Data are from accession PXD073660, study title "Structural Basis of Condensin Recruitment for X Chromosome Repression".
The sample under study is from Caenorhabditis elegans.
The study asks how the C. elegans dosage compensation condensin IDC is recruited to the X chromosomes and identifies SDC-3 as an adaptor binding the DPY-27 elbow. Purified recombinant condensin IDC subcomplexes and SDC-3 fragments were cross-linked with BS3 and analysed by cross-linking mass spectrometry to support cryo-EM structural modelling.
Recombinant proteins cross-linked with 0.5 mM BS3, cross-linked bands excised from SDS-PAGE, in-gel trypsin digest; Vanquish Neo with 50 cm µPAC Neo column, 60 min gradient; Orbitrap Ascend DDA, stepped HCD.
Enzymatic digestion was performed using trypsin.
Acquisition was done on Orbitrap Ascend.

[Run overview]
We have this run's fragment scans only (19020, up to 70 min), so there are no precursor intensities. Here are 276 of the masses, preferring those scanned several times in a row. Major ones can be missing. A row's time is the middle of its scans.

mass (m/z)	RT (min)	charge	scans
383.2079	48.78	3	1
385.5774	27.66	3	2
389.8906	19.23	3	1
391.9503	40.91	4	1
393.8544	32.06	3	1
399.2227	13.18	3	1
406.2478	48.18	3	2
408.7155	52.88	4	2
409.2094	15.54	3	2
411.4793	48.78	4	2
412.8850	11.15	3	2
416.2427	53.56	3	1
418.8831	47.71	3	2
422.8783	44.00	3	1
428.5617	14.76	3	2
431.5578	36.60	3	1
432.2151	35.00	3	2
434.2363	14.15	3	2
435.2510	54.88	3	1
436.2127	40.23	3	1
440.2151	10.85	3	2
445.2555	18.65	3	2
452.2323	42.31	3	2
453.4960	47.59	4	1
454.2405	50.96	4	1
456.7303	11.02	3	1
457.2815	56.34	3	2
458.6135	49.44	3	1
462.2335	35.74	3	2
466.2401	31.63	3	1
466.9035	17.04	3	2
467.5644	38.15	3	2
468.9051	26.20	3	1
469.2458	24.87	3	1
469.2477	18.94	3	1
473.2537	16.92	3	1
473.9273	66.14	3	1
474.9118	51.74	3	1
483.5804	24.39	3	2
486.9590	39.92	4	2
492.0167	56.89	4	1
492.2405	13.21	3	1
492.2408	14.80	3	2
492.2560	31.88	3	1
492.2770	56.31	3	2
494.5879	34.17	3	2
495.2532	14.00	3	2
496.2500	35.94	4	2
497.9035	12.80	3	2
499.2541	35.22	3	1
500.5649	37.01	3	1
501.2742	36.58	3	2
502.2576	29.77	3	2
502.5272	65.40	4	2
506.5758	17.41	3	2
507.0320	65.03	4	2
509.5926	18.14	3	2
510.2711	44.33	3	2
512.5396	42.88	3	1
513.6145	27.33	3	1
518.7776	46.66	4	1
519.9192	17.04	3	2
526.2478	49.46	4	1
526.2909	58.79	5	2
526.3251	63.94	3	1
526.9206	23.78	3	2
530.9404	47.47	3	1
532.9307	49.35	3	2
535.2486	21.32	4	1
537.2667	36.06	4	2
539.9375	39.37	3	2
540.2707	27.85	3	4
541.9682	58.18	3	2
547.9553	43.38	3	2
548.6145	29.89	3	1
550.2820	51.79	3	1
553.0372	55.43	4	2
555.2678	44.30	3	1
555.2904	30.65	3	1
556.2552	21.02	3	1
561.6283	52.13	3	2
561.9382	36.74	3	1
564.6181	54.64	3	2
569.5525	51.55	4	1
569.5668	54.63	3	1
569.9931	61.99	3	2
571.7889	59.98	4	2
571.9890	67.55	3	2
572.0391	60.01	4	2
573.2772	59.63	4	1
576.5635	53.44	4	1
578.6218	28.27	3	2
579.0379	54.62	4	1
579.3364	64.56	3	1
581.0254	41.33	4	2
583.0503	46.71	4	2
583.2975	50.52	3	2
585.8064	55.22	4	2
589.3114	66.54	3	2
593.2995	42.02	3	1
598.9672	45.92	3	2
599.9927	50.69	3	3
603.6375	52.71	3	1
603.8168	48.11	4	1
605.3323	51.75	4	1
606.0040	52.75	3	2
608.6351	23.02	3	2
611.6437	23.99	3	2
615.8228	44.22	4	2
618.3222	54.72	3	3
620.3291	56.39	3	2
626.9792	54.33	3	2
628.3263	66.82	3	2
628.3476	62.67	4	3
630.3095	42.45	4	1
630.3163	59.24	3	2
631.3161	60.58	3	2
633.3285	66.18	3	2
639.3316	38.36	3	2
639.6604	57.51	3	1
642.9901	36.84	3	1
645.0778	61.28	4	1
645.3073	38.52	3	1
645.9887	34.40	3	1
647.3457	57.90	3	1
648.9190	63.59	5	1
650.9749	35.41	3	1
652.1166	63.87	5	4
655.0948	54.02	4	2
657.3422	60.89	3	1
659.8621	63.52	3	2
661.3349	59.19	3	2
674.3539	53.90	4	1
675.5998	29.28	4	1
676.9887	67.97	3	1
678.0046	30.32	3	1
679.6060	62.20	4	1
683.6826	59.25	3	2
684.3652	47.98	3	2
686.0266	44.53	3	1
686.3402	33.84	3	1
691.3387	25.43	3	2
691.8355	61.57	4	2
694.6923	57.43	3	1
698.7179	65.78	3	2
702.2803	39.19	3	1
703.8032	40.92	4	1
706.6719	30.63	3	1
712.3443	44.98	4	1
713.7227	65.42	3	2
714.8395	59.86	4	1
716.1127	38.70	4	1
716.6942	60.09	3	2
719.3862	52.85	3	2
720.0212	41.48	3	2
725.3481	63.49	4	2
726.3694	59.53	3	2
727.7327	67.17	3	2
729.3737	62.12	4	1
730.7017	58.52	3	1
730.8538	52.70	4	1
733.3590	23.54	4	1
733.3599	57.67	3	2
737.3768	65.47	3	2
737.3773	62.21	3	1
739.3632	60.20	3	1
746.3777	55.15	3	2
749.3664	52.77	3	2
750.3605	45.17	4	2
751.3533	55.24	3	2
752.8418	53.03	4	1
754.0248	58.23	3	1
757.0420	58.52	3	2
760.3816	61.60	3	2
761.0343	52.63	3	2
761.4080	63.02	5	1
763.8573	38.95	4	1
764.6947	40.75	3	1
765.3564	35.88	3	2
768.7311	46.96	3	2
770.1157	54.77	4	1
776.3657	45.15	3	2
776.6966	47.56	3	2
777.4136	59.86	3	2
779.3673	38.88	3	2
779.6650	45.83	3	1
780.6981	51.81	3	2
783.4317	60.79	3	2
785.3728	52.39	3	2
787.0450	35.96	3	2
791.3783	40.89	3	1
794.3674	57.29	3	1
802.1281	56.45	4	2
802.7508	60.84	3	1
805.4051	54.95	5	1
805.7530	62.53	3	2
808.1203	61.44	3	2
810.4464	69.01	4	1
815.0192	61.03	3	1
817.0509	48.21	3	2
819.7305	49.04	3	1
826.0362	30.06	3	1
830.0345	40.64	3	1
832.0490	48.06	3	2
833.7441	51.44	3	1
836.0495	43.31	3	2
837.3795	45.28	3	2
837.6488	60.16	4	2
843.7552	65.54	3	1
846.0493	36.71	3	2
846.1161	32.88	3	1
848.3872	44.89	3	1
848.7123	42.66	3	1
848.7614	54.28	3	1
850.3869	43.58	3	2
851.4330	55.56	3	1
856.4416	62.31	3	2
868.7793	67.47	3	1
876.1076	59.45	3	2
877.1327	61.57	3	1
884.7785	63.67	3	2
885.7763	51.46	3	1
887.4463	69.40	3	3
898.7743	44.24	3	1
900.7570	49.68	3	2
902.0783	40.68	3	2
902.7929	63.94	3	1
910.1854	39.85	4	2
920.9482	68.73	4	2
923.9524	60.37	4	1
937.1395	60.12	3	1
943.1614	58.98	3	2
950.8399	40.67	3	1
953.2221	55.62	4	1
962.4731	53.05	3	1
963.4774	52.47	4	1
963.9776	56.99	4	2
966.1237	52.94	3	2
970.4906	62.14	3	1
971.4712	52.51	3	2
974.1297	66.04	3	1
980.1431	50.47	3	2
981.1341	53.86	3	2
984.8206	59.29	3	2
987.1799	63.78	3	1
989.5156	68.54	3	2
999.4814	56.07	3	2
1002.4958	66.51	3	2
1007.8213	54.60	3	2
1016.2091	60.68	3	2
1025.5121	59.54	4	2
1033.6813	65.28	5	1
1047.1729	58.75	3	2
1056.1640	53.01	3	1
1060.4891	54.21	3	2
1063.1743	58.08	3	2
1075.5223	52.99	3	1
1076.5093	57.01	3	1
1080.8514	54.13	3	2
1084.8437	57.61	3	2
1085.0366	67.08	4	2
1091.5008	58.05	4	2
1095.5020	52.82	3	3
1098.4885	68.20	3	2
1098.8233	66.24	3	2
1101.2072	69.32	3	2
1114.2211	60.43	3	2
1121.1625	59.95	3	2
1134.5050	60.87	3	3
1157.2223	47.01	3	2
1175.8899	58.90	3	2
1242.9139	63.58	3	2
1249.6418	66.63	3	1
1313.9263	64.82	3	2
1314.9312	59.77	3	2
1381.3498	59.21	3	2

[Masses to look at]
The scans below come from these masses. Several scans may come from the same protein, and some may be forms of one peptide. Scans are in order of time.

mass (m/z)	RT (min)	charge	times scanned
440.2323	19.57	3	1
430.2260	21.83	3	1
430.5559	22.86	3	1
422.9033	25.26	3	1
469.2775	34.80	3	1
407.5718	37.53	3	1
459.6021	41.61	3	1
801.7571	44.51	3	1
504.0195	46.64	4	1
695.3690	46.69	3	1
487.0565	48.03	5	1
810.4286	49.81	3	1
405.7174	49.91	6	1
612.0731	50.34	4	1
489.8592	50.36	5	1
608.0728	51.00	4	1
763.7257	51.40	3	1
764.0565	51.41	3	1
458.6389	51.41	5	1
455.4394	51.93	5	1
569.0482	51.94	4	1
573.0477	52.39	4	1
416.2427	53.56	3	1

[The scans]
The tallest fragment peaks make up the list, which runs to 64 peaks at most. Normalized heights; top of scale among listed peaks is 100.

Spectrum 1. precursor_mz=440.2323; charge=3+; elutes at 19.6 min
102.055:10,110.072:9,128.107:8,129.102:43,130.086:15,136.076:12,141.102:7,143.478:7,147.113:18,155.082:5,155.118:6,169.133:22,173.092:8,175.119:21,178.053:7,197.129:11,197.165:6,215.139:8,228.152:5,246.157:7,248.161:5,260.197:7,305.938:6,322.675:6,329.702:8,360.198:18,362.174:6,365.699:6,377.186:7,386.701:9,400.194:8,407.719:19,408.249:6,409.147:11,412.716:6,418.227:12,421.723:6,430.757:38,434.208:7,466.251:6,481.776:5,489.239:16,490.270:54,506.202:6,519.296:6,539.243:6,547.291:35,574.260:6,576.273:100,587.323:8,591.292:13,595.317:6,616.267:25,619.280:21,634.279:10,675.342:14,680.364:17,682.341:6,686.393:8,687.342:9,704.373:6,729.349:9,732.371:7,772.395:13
Peptide call: unidentified

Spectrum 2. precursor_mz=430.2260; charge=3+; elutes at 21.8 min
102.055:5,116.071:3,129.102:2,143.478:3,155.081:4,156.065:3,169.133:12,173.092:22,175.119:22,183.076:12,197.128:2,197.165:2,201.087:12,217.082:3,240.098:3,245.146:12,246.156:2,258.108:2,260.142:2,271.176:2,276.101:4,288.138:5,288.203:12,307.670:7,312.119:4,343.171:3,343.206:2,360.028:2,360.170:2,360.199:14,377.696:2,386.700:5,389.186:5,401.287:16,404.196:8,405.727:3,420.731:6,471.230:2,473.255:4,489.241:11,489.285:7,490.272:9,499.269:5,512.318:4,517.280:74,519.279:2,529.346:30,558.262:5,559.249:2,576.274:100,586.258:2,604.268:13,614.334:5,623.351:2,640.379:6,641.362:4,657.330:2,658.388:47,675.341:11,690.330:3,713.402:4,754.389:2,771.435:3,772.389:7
Peptide call: (+43.01)-KTMIPVSENAR [0.55]; else K(+43.01)TMIPVSENAR [0.20]
The peaks do not settle the modification site.
What each peak is (top candidate): 576.274 y5, 517.280 b4, 175.119 y1, 360.199 y3, 169.133 internal PV-CO, 675.341 y6, 489.241 y4, 404.196 b3, 307.670 b5++, 489.285 a4, 772.389 y7, 386.700 y7++, 499.269 b4-H2O, 558.262 y5-H2O, 614.334 b5, 102.055 imm(E), 713.402 b6, 217.082 internal SE, 343.171 y3-NH3, 246.156 y2, 559.249 y5-NH3, 377.696 y7-H2O++, 657.330 y6-H2O, 197.128 internal PV, 754.389 y7-H2O, 471.230 y4-H2O

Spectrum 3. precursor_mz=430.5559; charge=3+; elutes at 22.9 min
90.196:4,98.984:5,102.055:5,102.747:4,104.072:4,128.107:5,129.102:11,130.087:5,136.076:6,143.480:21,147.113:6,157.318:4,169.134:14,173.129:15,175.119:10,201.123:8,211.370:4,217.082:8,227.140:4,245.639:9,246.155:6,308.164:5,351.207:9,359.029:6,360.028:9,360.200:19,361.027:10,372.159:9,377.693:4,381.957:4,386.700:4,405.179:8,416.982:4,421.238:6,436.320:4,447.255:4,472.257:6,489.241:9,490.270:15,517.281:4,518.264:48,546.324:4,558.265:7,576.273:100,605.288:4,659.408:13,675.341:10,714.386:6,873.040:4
Peptide call: KT(+27.99)M(+15.99)IPVSENAR [0.80]; else K(+27.99)TM(+15.99)IPVSENAR [0.05]
The peaks do not settle the modification site.
What each peak is (top candidate): 576.273 y5, 518.264 b4, 360.200 y3, 490.270 a4, 175.119 y1, 675.341 y6, 489.241 y4, 217.082 internal SE, 405.179 b3, 246.155 y2, 714.386 b6, 102.055 imm(E), 308.164 b5++, 377.693 y7-H2O++, 386.700 y7++

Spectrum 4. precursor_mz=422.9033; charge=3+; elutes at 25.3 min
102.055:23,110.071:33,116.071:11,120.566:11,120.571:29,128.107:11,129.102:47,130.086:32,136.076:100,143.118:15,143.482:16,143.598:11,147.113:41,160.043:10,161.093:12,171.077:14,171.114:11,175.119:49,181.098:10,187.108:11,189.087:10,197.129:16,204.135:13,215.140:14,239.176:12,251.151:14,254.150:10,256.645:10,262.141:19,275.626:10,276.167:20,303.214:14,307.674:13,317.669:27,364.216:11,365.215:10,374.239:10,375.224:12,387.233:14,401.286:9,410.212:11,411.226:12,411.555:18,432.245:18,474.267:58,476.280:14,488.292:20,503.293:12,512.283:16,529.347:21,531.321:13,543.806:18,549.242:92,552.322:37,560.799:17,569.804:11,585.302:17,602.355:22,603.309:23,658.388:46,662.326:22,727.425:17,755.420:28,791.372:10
Peptide call: YQRPPLHIDK [0.99]
What each peak is: 136.076 imm(Y), 129.102 y1-H2O, 147.113 y1, 552.322 y9++, 110.071 imm(H), 130.086 y1-NH3, 755.420 b6, 488.292 y8++, 262.141 y2, 543.806 y9-NH3++, 560.799 b9++, 727.425 a6, 512.283 y4, 375.224 y3, 256.645 y4++

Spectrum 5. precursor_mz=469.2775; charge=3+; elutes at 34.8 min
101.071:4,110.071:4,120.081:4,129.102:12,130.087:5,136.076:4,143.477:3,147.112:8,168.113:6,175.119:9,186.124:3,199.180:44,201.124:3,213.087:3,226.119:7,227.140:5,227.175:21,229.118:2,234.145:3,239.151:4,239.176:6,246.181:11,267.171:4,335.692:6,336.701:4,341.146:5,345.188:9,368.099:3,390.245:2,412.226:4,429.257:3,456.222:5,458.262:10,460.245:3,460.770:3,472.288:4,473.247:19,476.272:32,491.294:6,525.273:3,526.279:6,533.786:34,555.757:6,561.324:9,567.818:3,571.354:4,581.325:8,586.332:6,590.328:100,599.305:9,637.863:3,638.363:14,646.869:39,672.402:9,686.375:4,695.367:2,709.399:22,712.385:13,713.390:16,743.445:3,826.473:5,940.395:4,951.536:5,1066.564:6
Peptide call: ILIDGK(+57.02)AFTSRK [0.75]
What each peak is: 590.328 y10++, 199.180 a2, 646.869 y11++, 533.786 y9++, 476.272 y8++, 709.399 y6, 227.175 b2, 638.363 y5, 129.102 y1-H2O, 345.188 internal TSR, 147.112 y1, 581.325 y10-H2O++, 1066.564 y9, 491.294 y4, 951.536 y8, 130.087 y1-NH3, 120.081 imm(F), 201.124 internal ID-CO, 637.863 y11-H2O++, 525.273 y9-NH3++, 390.245 y3, 229.118 internal ID

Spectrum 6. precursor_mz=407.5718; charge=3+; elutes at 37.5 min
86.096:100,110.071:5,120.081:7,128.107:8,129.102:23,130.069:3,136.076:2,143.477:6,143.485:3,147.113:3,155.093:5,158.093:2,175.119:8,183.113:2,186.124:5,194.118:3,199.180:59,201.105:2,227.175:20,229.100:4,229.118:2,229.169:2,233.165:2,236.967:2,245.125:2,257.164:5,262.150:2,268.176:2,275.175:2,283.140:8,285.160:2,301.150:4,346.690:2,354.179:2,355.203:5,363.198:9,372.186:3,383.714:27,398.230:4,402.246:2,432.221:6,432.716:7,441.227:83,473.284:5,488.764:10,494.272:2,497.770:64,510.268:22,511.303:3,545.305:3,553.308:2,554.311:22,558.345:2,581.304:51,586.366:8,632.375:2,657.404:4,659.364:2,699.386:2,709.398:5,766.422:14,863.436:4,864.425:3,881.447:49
Peptide call: ILIDGKAFTSR [0.99]
What each peak is: 86.096 imm(L/I), 441.227 y8++, 497.770 y9++, 199.180 a2, 581.304 y5, 881.447 y8, 383.714 y7++, 510.268 y4, 554.311 y10++, 227.175 b2, 766.422 y7, 488.764 y9-H2O++, 363.198 y3, 175.119 y1, 120.081 imm(F), 432.716 y8-NH3++, 432.221 y8-H2O++, 709.398 y6, 186.124 internal GK, 355.203 y6++, 301.150 internal DGK, 863.436 y8-H2O, 372.186 internal DGKA, 864.425 y8-NH3, 545.305 y10-H2O++, 158.093 y1-NH3, 262.150 y2, 229.118 internal ID, 245.125 y2-NH3, 346.690 y6-NH3++

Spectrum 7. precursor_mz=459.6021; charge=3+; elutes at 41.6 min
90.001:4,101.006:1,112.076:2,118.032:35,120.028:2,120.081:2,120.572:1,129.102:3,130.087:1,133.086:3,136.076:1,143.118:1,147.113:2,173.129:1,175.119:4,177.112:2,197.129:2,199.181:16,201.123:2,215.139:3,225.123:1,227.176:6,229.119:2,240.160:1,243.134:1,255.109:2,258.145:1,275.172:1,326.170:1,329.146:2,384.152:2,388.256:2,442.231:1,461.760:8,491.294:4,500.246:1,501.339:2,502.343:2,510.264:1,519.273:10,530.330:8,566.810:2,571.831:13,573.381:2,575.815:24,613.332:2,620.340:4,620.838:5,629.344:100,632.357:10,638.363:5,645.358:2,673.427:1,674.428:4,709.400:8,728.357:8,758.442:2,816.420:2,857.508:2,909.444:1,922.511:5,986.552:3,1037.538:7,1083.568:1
Relative to scan 6, the neutral mass is about 156.09 Da heavier. Recurring here: scan 6's b2. Shifted by that mass, divided by the ion's charge: that scan's y7 to 922.511 (y8 here), y7++ to 461.760 (y8++ here), y8 to 1037.538 (y9 here), y8++ to 519.273 (y9++ here), y9++ to 575.815 (y10++ here).
Peptide call: ILIDGK(+27.99)AFTSRK [0.90]
What each peak is: 575.815 y10++, 199.181 a2, 632.357 y11++, 519.273 y9++, 709.400 y6, 461.760 y8++, 1037.538 y9, 227.176 b2, 922.511 y8, 638.363 y5, 491.294 y4, 129.102 y1-H2O, 147.113 y1, 329.146 internal DGK(+27.99), 566.810 y10-H2O++, 120.081 imm(F), 510.264 y9-H2O++, 130.087 y1-NH3, 442.231 internal IDGK(+27.99)

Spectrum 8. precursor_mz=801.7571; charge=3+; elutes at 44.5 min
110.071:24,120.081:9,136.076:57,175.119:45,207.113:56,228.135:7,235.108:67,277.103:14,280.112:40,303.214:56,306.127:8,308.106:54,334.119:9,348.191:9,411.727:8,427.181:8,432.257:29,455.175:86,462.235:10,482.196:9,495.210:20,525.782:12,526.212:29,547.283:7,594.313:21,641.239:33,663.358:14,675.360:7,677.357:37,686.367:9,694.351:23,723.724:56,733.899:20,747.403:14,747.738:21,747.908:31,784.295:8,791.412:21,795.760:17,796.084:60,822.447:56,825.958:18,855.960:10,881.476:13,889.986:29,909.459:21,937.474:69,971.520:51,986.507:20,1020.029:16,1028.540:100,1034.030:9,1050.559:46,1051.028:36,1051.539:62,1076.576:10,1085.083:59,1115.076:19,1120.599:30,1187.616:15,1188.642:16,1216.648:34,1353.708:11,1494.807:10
Peptide call: YALNYQRPPLHIDKFDEKR [0.99]
What each peak is: 1028.540 y16++, 937.474 y7, 235.108 b2, 1051.539 b17++ 13C, 796.084 precursor-NH3+++, 1085.083 y17++, 136.076 imm(Y), 723.724 y17+++, 822.447 y6, 303.214 y2, 207.113 a2, 971.520 y15++, 1050.559 y8, 175.119 y1, 677.357 b11++, 1051.028 b17++, 1216.648 b10, 747.908 y12++, 1120.599 y18++, 432.257 y3, 889.986 y14++, 110.071 imm(H), 694.351 y5, 747.738 y18+++ 13C, 909.459 b7, 791.412 b13++, 594.313 y9++, 733.899 b12++, 986.507 b16++, 1115.076 b18++, 825.958 y13++, 795.760 precursor-H2O+++, 1020.029 y16-NH3++, 1187.616 y9, 747.403 y18+++, 881.476 y14-NH3++, 525.782 y8++, 1353.708 b11, 1076.576 y17-NH3++, 1494.807 y12, 462.235 b4, 348.191 b3, 120.081 imm(F), 411.727 y6++, 228.135 internal LN, 547.283 y4

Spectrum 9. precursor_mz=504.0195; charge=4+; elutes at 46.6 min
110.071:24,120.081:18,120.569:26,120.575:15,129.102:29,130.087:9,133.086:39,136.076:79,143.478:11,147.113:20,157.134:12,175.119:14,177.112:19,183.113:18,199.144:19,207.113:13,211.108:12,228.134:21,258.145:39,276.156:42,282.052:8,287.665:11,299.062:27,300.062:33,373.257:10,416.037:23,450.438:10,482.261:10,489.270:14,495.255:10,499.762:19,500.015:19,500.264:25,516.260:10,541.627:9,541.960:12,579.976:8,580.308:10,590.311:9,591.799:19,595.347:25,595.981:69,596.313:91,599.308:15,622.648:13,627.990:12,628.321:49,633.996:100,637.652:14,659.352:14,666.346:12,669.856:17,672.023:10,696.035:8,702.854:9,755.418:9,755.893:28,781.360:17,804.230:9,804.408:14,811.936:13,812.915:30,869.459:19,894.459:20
Peptide call: LNYQRPPLHIDKFDEK [0.99]
What each peak is: 633.996 y15+++, 596.313 y14+++ 13C, 136.076 imm(Y), 595.981 y14+++, 276.156 y2, 258.145 y2-H2O, 129.102 y1-H2O, 500.264 precursor-NH3++++ 13C2, 110.071 imm(H), 228.134 b2, 894.459 y7, 147.113 y1, 499.762 precursor-NH3++++, 500.015 precursor-NH3++++ 13C, 869.459 b7, 120.081 imm(F), 669.856 y11++, 811.936 b13++, 211.108 b2-NH3, 666.346 y5, 541.960 b13+++ 13C, 580.308 b14+++ 13C, 516.260 y8++, 130.087 y1-NH3, 541.627 b13+++, 579.976 b14+++

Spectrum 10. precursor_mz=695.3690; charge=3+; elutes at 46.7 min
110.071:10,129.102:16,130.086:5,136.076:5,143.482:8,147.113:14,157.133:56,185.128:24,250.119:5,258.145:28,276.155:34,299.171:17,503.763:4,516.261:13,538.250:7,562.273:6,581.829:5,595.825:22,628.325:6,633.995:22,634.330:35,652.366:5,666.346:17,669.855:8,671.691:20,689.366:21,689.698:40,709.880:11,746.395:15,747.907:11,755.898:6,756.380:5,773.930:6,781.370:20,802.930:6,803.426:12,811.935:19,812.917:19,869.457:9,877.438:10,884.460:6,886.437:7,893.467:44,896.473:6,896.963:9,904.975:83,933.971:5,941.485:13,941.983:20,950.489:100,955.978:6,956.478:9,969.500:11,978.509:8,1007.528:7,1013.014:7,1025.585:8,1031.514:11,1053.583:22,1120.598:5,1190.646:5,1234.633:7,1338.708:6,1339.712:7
Relative to scan 9, this peptide measures about 71.04 Da heavier. Recurring here: that scan's y1, y2, y5, y8++, y11++ and y15+++. Shifted by that mass: scan 9's b2 to 299.171 (b3 here).
Peptide call: ALNYQRPPLHIDKFDEK [0.99]
What each peak is: 950.489 y15++, 904.975 b15++, 157.133 a2, 893.467 y14++, 689.698 precursor-NH3+++, 634.330 y15+++ 13C, 276.155 y2, 258.145 y2-H2O, 185.128 b2, 595.825 b10++, 633.995 y15+++, 1053.583 b9, 689.366 precursor-H2O+++, 941.983 y15-NH3++, 671.691 y16+++, 781.370 y6, 811.935 y13++, 666.346 y5, 299.171 b3, 129.102 y1-H2O, 746.395 b6, 147.113 y1, 516.261 y8++, 941.485 y15-H2O++, 803.426 y13-NH3++, 747.907 y12++, 1031.514 y8, 969.500 b16++, 709.880 b12++, 110.071 imm(H), 877.438 y7-NH3, 1025.585 a9, 669.855 y11++, 538.250 y4, 1339.712 y11 13C, 802.930 y13-H2O++, 773.930 b13++, 1338.708 y11, 884.460 y14-H2O++, 562.273 internal NYQR, 1190.646 b10, 130.086 y1-NH3, 136.076 imm(Y), 652.366 b11++

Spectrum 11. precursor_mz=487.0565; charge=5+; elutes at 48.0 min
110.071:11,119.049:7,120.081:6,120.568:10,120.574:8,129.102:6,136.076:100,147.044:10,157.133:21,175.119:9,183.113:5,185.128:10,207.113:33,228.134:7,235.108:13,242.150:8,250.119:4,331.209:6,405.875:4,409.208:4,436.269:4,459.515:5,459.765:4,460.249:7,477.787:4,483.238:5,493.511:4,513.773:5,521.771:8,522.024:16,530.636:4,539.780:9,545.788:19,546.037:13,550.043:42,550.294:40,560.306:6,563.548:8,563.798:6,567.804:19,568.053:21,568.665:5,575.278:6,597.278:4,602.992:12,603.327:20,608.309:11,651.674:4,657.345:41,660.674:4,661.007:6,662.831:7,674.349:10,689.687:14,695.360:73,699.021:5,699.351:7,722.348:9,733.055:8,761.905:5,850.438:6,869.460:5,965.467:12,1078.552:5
Against scan 8, this peptide measures about 28.00 Da heavier. The peaks in common include scan 8's b2 and y1. Shifted by that mass: that scan's y2 to 331.209, y3 to 460.249, y4 to 575.278, y5 to 722.348, y6 to 850.438.
Peptide call: YALNYQRPPLHIDKFDEK(+27.99)R [0.90]
What each peak is: 136.076 imm(Y), 695.360 y16+++, 657.345 y15+++, 207.113 a2, 157.133 internal AL-CO, 603.327 y14+++ 13C, 235.108 b2, 602.992 y14+++, 965.467 y7, 110.071 imm(H), 608.309 y9++, 185.128 internal AL, 539.780 y8++, 175.119 y1, 722.348 y5, 733.055 y17+++, 460.249 y3, 228.134 internal LN, 575.278 y4, 331.209 y2, 560.306 y13+++, 120.081 imm(F), 850.438 y6, 1078.552 y8, 761.905 y12++, 483.238 y7++, 405.875 y9+++

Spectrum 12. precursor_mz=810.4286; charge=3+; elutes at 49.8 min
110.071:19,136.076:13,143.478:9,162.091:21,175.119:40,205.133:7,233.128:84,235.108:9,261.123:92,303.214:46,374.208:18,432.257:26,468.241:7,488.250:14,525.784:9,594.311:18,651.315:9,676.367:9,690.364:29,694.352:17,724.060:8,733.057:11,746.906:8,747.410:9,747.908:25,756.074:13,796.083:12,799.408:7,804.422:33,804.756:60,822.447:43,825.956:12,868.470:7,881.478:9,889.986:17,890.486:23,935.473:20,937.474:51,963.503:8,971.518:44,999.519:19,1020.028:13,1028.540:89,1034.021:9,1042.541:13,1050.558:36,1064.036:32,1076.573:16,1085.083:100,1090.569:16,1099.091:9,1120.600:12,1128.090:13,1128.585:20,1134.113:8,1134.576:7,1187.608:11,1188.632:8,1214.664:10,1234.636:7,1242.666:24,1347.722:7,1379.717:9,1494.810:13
Relative to scan 8, the neutral mass is about 26.01 Da heavier. The peaks in common include that scan's y12, y12++, y13++, y14++, y15++, y16++, y17++ and y18++. Moved by the same mass: that scan's b2 to 261.123, b3 to 374.208, b4 to 488.250, b7 to 935.473, b10 to 1242.666.
Peptide call: (+26.02)-YALNYQRPPLHIDKFDEKR [0.85]
What each peak is: 1085.083 y17++, 261.123 b2, 1028.540 y16++, 233.128 a2, 804.756 precursor-NH3+++, 937.474 y7, 303.214 y2, 971.518 y15++, 822.447 y6, 175.119 y1, 1050.558 y8, 804.422 b13++, 1064.036 b17++, 690.364 b11++, 432.257 y3, 747.908 y12++, 1242.666 b10, 890.486 y14++ 13C, 162.091 a1, 935.473 b7, 1128.585 b18++ 13C, 110.071 imm(H), 999.519 b16++, 594.311 y9++, 374.208 b3, 889.986 y14++, 694.352 y5, 1076.573 y17-NH3++, 488.250 b4, 136.076 imm(Y), 1020.028 y16-NH3++, 1128.090 b18++, 1494.810 y12, 825.956 y13++, 1120.600 y18++, 1187.608 y9, 1214.664 a10, 881.478 y14-NH3++, 1379.717 b11, 651.315 b5, 747.410 b12++ 13C, 525.784 y8++, 746.906 b12++, 868.470 b14++, 468.241 b7++

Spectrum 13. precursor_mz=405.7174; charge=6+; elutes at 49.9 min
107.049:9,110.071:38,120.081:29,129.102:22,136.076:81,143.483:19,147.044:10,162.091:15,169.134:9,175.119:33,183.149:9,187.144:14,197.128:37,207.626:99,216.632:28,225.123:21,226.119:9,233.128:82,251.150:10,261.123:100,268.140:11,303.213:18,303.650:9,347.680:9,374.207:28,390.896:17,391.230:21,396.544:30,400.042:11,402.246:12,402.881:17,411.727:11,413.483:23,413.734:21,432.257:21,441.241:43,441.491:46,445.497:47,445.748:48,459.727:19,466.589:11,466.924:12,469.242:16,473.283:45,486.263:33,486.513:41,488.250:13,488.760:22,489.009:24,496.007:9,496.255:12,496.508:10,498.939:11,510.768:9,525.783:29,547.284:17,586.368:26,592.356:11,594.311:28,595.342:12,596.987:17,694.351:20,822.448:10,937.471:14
Same neutral mass as scan 12, at another charge and at about the same time. Shared peaks include that scan's y1, y2, y3, y5, y6, y7, y8++ and y9++.
Peptide call: (+26.02)-YALNYQRPPLHIDKFDEKR [0.85]
What each peak is: 261.123 b2, 207.626 y3-H2O++, 233.128 a2, 136.076 imm(Y), 110.071 imm(H), 175.119 y1, 396.544 y9+++, 120.081 imm(F), 525.783 y8++, 216.632 y3++, 594.311 y9++, 374.207 b3, 432.257 y3, 694.351 y5, 459.727 b7-NH3++, 303.213 y2, 402.881 precursor-NH3^6, 547.284 y4, 469.242 y7++, 162.091 a1, 937.471 y7, 488.250 b4, 466.924 y11+++ 13C, 466.589 y11+++, 411.727 y6++, 498.939 y12+++, 251.150 internal LH, 822.448 y6, 347.680 y5++

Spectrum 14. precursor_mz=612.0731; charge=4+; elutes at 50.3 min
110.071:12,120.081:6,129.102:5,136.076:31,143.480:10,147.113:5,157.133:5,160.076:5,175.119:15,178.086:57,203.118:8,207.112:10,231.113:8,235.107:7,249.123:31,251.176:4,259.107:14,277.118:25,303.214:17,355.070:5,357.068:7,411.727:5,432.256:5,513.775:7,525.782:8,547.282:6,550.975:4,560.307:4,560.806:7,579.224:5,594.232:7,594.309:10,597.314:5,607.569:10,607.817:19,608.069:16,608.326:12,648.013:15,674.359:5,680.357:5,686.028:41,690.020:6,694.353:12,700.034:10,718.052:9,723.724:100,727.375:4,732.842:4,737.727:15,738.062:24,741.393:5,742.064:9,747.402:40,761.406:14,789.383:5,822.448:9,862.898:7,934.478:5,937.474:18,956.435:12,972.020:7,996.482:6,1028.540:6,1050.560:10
Relative to scan 8, the neutral mass is about 42.01 Da heavier. The peaks in common include scan 8's y6++, y7, y8, y8++, y9++, y16++, y17+++ and y18+++. Shifted by that mass: scan 8's b2 to 277.118.
Peptide call: (+42.01)-YALNYQRPPLHIDKFDEKR [0.80]
What each peak is: 723.724 y17+++, 178.086 a1, 686.028 y16+++, 747.402 y18+++, 136.076 imm(Y), 249.123 a2, 277.118 b2, 607.817 precursor-NH3++++, 937.474 y7, 303.214 y2, 608.069 precursor-NH3++++ 13C, 648.013 y15+++, 175.119 y1, 259.107 b2-H2O, 110.071 imm(H), 694.353 y5, 594.309 y9++, 1050.560 y8, 607.569 precursor-H2O++++, 822.448 y6, 525.782 y8++, 560.806 y18++++, 120.081 imm(F), 1028.540 y16++, 547.282 y4, 411.727 y6++, 432.256 y3, 550.975 y13+++

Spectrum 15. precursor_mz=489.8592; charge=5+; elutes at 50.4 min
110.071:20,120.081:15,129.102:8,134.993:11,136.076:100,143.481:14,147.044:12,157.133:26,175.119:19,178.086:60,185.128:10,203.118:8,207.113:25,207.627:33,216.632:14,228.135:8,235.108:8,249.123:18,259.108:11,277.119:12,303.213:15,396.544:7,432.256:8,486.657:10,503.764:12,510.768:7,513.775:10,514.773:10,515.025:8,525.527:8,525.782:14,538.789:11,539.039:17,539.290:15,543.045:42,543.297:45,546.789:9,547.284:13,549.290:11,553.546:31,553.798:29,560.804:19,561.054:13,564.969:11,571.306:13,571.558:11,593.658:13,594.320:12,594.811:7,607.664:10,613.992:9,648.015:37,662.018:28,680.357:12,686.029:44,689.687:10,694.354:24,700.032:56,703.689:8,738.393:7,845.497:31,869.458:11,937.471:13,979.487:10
Peptide call: no reliable match

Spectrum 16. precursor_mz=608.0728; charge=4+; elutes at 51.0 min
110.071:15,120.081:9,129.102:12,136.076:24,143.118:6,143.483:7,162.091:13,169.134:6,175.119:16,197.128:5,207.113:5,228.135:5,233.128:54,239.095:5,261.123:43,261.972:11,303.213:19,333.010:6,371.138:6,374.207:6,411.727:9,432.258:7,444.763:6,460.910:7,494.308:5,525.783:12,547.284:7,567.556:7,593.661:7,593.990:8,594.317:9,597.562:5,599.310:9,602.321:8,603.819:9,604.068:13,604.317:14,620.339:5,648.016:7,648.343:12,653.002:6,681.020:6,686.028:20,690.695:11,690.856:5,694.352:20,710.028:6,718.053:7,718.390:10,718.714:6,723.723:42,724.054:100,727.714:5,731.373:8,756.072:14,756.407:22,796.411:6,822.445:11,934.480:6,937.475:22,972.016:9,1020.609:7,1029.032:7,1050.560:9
Same neutral mass as scan 13, at another charge. Recurring here: that scan's y3, y4, y5, y6, y6++, y7, y8++ and y9++.
Peptide call: (+26.02)-YALNYQRPPLHIDKFDEKR [0.80]
What each peak is: 724.054 y17+++ 13C, 233.128 a2, 261.123 b2, 723.723 y17+++, 136.076 imm(Y), 937.475 y7, 686.028 y16+++, 694.352 y5, 303.213 y2, 175.119 y1, 110.071 imm(H), 604.317 precursor-NH3++++ 13C2, 604.068 precursor-NH3++++ 13C, 162.091 a1, 525.783 y8++, 822.445 y6, 411.727 y6++, 594.317 y9++, 603.819 precursor-NH3++++, 1050.560 y8, 120.081 imm(F), 593.990 y14+++ 13C, 547.284 y4, 648.016 y15+++, 593.661 y14+++, 432.258 y3, 374.207 b3, 228.135 internal LN

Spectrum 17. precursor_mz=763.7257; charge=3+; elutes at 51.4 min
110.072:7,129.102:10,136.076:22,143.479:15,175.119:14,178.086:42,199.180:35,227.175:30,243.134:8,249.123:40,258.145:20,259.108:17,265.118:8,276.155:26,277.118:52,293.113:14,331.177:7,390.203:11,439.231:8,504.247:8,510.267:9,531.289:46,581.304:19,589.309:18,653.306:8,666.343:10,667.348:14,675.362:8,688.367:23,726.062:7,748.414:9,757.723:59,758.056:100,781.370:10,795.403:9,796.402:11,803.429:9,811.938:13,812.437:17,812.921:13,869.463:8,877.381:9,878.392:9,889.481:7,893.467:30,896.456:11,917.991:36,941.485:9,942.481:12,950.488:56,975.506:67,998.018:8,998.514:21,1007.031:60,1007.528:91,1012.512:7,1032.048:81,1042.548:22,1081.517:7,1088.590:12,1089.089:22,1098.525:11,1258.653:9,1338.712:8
Against scan 10, the neutral mass is about 205.07 Da heavier. Shared peaks include that scan's y2, y5, y6, y11, y13++, y14++ and y15++. Moved by the same mass: scan 10's b2 to 390.203 (b3 here), b3 to 504.247 (b4 here), b9 to 1258.653 (b10 here).
Peptide call: (+42.01)-YALNYQRPPLHIDKFDEK [0.75]
What each peak is: 758.056 precursor-NH3+++, 1007.528 y16++ 13C, 1007.031 y16++, 757.723 precursor-H2O+++, 950.488 y15++, 277.118 b2, 178.086 a1, 249.123 a2, 893.467 y14++, 276.155 y2, 1042.548 y17++, 136.076 imm(Y), 998.514 b16-H2O++, 258.145 y2-H2O, 812.437 y13++ 13C, 259.108 b2-H2O, 811.938 y13++, 390.203 b3, 781.370 y6, 129.102 y1-H2O, 666.343 y5, 941.485 b15-NH3++, 1258.653 b10, 803.429 y13-NH3++, 998.018 y16-H2O++, 1338.712 y11, 504.247 b4, 110.072 imm(H)

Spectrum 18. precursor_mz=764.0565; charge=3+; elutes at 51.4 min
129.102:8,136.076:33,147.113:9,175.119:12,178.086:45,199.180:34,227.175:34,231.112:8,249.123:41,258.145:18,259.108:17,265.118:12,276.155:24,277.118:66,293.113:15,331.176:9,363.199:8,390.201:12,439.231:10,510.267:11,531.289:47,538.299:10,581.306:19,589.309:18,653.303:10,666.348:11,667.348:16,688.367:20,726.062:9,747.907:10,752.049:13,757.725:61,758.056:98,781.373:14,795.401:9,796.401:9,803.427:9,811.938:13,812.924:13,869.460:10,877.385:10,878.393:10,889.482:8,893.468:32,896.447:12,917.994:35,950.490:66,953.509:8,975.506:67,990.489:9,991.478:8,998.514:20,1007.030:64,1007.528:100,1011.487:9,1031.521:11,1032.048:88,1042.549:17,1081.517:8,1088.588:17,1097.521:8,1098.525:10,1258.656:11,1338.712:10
Relative to scan 10, the neutral mass is about 206.06 Da heavier. The peaks in common include scan 10's y2, y5, y6, y8, y11, y12++, y13++ and y14++.
Peptide call: (+43.01)-YALNYQRPPLHIDKFDEK [0.85]
What each peak is: 1007.528 y16++ 13C, 758.056 precursor-H2O+++, 950.490 b15++, 1007.030 y16++, 136.076 imm(Y), 893.468 y14++, 276.155 y2, 998.514 y16-NH3++, 258.145 y2-H2O, 1042.549 y17++, 781.373 y6, 811.938 y13++, 666.348 y5, 1031.521 y8, 1338.712 y11, 747.907 y12++, 147.113 y1, 803.427 y13-NH3++, 129.102 y1-H2O, 363.199 a3

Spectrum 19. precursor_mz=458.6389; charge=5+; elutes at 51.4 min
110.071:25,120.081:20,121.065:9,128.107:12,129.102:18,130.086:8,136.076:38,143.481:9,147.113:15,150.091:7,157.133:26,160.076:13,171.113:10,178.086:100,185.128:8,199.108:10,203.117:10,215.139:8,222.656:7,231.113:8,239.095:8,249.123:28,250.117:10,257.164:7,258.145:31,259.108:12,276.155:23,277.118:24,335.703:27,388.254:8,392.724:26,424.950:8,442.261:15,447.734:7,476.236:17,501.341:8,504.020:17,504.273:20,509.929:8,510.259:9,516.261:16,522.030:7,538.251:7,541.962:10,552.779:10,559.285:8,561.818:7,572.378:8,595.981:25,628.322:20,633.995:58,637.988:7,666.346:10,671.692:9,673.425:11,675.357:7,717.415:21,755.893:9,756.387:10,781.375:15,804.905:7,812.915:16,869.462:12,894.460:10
Compared with scan 18, this peptide measures about 0.99 Da lighter. Shared peaks include scan 18's y1, y2, y5 and y6.
Peptide call: (+42.01)-YALNYQRPPLHIDKFDEK [0.85]
What each peak is: 178.086 a1, 633.995 y15+++, 136.076 imm(Y), 258.145 y2-H2O, 249.123 a2, 157.133 internal AL-CO, 595.981 y14+++, 110.071 imm(H), 277.118 b2, 276.155 y2, 120.081 imm(F), 129.102 y1-H2O, 476.236 b7++, 516.261 y8++, 147.113 y1, 781.375 y6, 259.108 b2-H2O, 666.346 y5, 894.460 y7, 671.692 y16+++, 130.086 y1-NH3, 185.128 internal AL, 447.734 y7++, 538.251 y4

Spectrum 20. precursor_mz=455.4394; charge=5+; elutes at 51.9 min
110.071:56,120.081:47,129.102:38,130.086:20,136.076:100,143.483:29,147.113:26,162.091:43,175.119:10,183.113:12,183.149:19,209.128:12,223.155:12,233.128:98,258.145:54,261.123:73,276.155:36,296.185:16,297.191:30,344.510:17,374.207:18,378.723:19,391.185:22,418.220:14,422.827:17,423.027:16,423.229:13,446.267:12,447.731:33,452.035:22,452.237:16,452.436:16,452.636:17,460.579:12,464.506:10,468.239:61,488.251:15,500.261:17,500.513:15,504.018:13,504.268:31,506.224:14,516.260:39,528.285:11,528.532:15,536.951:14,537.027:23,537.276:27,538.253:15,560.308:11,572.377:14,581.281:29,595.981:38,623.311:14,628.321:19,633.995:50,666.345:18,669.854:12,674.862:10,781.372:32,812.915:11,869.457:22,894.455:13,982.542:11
Compared with scan 13, this peptide measures about 156.10 Da lighter. Shared peaks include that scan's b2, b3 and b4. Moved by the same mass: that scan's y2 to 147.113 (y1 here), y3 to 276.155 (y2 here), y4 to 391.185 (y3 here), y5 to 538.253 (y4 here), y6 to 666.345 (y5 here).
Peptide call: (+26.02)-YALNYQRPPLHIDKFDEK [0.90]
What each peak is: 136.076 imm(Y), 233.128 a2, 261.123 b2, 468.239 b7++, 110.071 imm(H), 258.145 y2-H2O, 633.995 y15+++, 120.081 imm(F), 162.091 a1, 516.260 y8++, 129.102 y1-H2O, 595.981 y14+++, 276.155 y2, 447.731 y7++, 781.372 y6, 147.113 y1, 452.035 precursor-NH3^5, 391.185 y3, 130.086 y1-NH3, 666.345 y5, 374.207 b3, 452.636 precursor-NH3^5 13C3, 344.510 y8+++, 452.436 precursor-NH3^5 13C2, 452.237 precursor-NH3^5 13C, 488.251 b4, 538.253 y4, 506.224 internal DKFD, 894.455 y7, 669.854 y11++, 460.579 b11+++

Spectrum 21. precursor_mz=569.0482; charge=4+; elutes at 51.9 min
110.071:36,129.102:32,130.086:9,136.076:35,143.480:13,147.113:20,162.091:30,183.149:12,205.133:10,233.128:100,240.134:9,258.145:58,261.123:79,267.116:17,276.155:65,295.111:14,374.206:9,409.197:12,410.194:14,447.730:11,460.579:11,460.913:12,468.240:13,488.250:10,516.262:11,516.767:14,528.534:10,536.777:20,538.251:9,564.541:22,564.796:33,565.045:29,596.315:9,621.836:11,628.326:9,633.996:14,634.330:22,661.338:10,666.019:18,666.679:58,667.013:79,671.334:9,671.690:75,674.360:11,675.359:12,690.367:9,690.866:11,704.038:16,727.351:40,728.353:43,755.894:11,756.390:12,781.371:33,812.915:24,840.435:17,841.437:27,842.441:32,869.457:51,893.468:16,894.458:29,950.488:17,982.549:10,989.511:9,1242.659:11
Same neutral mass as scan 20, in a different charge state and at about the same time. Recurring here: scan 20's y1, y2, y4, y6, y7, y7++, y8++ and y15+++.
Peptide call: (+26.02)-YALNYQRPPLHIDKFDEK [0.80]
What each peak is: 233.128 a2, 261.123 b2, 667.013 b16+++ 13C, 671.690 y16+++, 276.155 y2, 666.679 b16+++, 258.145 y2-H2O, 110.071 imm(H), 136.076 imm(Y), 781.371 y6, 564.796 precursor-NH3++++, 129.102 y1-H2O, 162.091 a1, 565.045 precursor-NH3++++ 13C, 894.458 y7, 564.541 precursor-H2O++++, 634.330 y15+++ 13C, 147.113 y1, 950.488 y15++, 893.468 y14++, 516.767 b8++, 633.996 y15+++, 468.240 b7++, 460.913 b11+++ 13C, 690.866 b11++ 13C, 1242.659 b10, 460.579 b11+++, 516.262 y8++, 621.836 b10++, 447.730 y7++, 488.250 b4, 661.338 y11-NH3++, 130.086 y1-NH3, 538.251 y4, 690.367 b11++, 374.206 b3

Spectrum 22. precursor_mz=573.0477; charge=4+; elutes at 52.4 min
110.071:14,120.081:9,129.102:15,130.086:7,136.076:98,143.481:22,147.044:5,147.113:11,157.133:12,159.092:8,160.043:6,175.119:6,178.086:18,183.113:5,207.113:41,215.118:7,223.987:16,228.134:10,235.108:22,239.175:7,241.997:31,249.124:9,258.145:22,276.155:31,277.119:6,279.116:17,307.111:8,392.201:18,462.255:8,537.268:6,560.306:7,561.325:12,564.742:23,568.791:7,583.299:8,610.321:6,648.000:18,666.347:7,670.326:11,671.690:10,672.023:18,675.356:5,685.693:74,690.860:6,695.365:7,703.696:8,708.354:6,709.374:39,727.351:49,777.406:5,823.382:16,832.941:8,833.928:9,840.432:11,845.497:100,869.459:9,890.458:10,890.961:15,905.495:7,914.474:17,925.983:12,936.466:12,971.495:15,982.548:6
Compared with scan 8, this peptide measures about 114.09 Da lighter. The peaks in common include that scan's b2. Moved by the same mass, divided by the ion's charge: scan 8's y6 to 708.354 (y5 here), y7 to 823.382 (y6 here), y8 to 936.466 (y7 here), y9++ to 537.268 (y8++ here), y12++ to 690.860 (y11++ here).
Peptide call: YALNYQRPPLHIDK(+42.01)FDEK [0.80]
What each peak is: 136.076 imm(Y), 685.693 y16+++, 207.113 a2, 709.374 y17+++, 276.155 y2, 235.108 b2, 258.145 y2-H2O, 648.000 y15+++, 914.474 y14++, 823.382 y6, 971.495 y15++, 129.102 y1-H2O, 110.071 imm(H), 936.466 y7, 147.113 y1, 228.134 internal LN, 120.081 imm(F), 832.941 y13++, 568.791 precursor-NH3++++, 130.086 y1-NH3, 708.354 y5, 537.268 y8++, 690.860 y11++

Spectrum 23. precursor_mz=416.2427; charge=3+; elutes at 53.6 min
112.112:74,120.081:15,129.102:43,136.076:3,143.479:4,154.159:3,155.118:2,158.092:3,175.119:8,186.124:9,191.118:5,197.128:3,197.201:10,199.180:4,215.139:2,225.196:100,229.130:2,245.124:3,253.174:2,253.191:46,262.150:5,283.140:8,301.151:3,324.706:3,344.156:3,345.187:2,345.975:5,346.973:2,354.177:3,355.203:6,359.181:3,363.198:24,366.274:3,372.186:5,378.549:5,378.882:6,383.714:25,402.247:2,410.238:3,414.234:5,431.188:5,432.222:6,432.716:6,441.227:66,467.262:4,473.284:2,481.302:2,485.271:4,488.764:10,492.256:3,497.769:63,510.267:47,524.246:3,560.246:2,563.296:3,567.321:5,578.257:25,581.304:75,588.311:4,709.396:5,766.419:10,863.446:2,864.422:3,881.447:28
Relative to scan 6, this peptide measures about 26.01 Da heavier. The peaks in common include that scan's y5, y6, y6++, y7, y7++, y8, y8++ and y9++. Shifted by that mass: scan 6's b2 to 253.191.
Peptide call: (+26.02)-ILIDGKAFTSR [0.70]
What each peak is: 225.196 a2, 581.304 y5, 112.112 a1, 441.227 y8++, 497.769 y9++, 510.267 y4, 253.191 b2, 881.447 y8, 383.714 y7++, 363.198 y3, 120.081 imm(F), 766.419 y7, 488.764 y9-H2O++, 186.124 internal GK, 175.119 y1, 432.716 y8-NH3++, 432.222 y8-H2O++, 355.203 y6++, 414.234 internal IDGK, 709.396 y6, 262.150 y2, 372.186 internal DGKA, 366.274 b3, 301.151 internal DGK, 158.092 y1-NH3, 864.422 y8-NH3, 492.256 y4-H2O, 563.296 y5-H2O, 245.124 y2-NH3, 324.706 b6-H2O++, 410.238 precursor-H2O+++, 481.302 b4, 345.187 y3-H2O

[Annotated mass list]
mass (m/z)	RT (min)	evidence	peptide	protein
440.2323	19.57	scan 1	unknown	-
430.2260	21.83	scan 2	(+43.01)-KTMIPVSENAR (uncertain)	mix-1, if the peptide is right
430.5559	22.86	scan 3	KT(+27.99)M(+15.99)IPVSENAR (site uncertain)	mix-1
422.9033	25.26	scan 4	YQRPPLHIDK	mix-1
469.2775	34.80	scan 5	ILIDGK(+57.02)AFTSRK (uncertain)	mix-1, if the peptide is right
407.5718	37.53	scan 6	ILIDGKAFTSR	mix-1
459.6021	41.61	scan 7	ILIDGK(+27.99)AFTSRK	mix-1
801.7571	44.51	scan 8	YALNYQRPPLHIDKFDEKR	mix-1
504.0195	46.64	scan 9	LNYQRPPLHIDKFDEK	mix-1
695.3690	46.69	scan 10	ALNYQRPPLHIDKFDEK	mix-1
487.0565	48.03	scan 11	YALNYQRPPLHIDKFDEK(+27.99)R	mix-1
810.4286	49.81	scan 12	(+26.02)-YALNYQRPPLHIDKFDEKR	mix-1
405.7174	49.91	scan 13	(+26.02)-YALNYQRPPLHIDKFDEKR	mix-1
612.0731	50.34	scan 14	(+42.01)-YALNYQRPPLHIDKFDEKR (uncertain)	mix-1, if the peptide is right
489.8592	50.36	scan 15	unknown	-
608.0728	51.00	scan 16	(+26.02)-YALNYQRPPLHIDKFDEKR (uncertain)	mix-1, if the peptide is right
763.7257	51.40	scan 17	(+42.01)-YALNYQRPPLHIDKFDEK (uncertain)	mix-1, if the peptide is right
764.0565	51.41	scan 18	(+43.01)-YALNYQRPPLHIDKFDEK	mix-1
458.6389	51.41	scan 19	(+42.01)-YALNYQRPPLHIDKFDEK	mix-1
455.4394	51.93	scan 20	(+26.02)-YALNYQRPPLHIDKFDEK	mix-1
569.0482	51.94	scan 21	(+26.02)-YALNYQRPPLHIDKFDEK (uncertain)	mix-1, if the peptide is right
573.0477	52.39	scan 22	YALNYQRPPLHIDK(+42.01)FDEK (uncertain)	mix-1, if the peptide is right
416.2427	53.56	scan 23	(+26.02)-ILIDGKAFTSR (uncertain)	mix-1, if the peptide is right

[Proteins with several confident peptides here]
- Scans 3, 4, 6, 7, 8, 9, 10, 11, 12, 13, 18, 19 and 20: 8 peptides of Mitotic chromosome and X-chromosome-associated protein mix-1 (mix-1, Q09591). These scans cover residues 507-525 and 569-590 of its 1244 residues. Scans 2, 5, 14, 16, 17, 21, 22 and 23 may belong here too.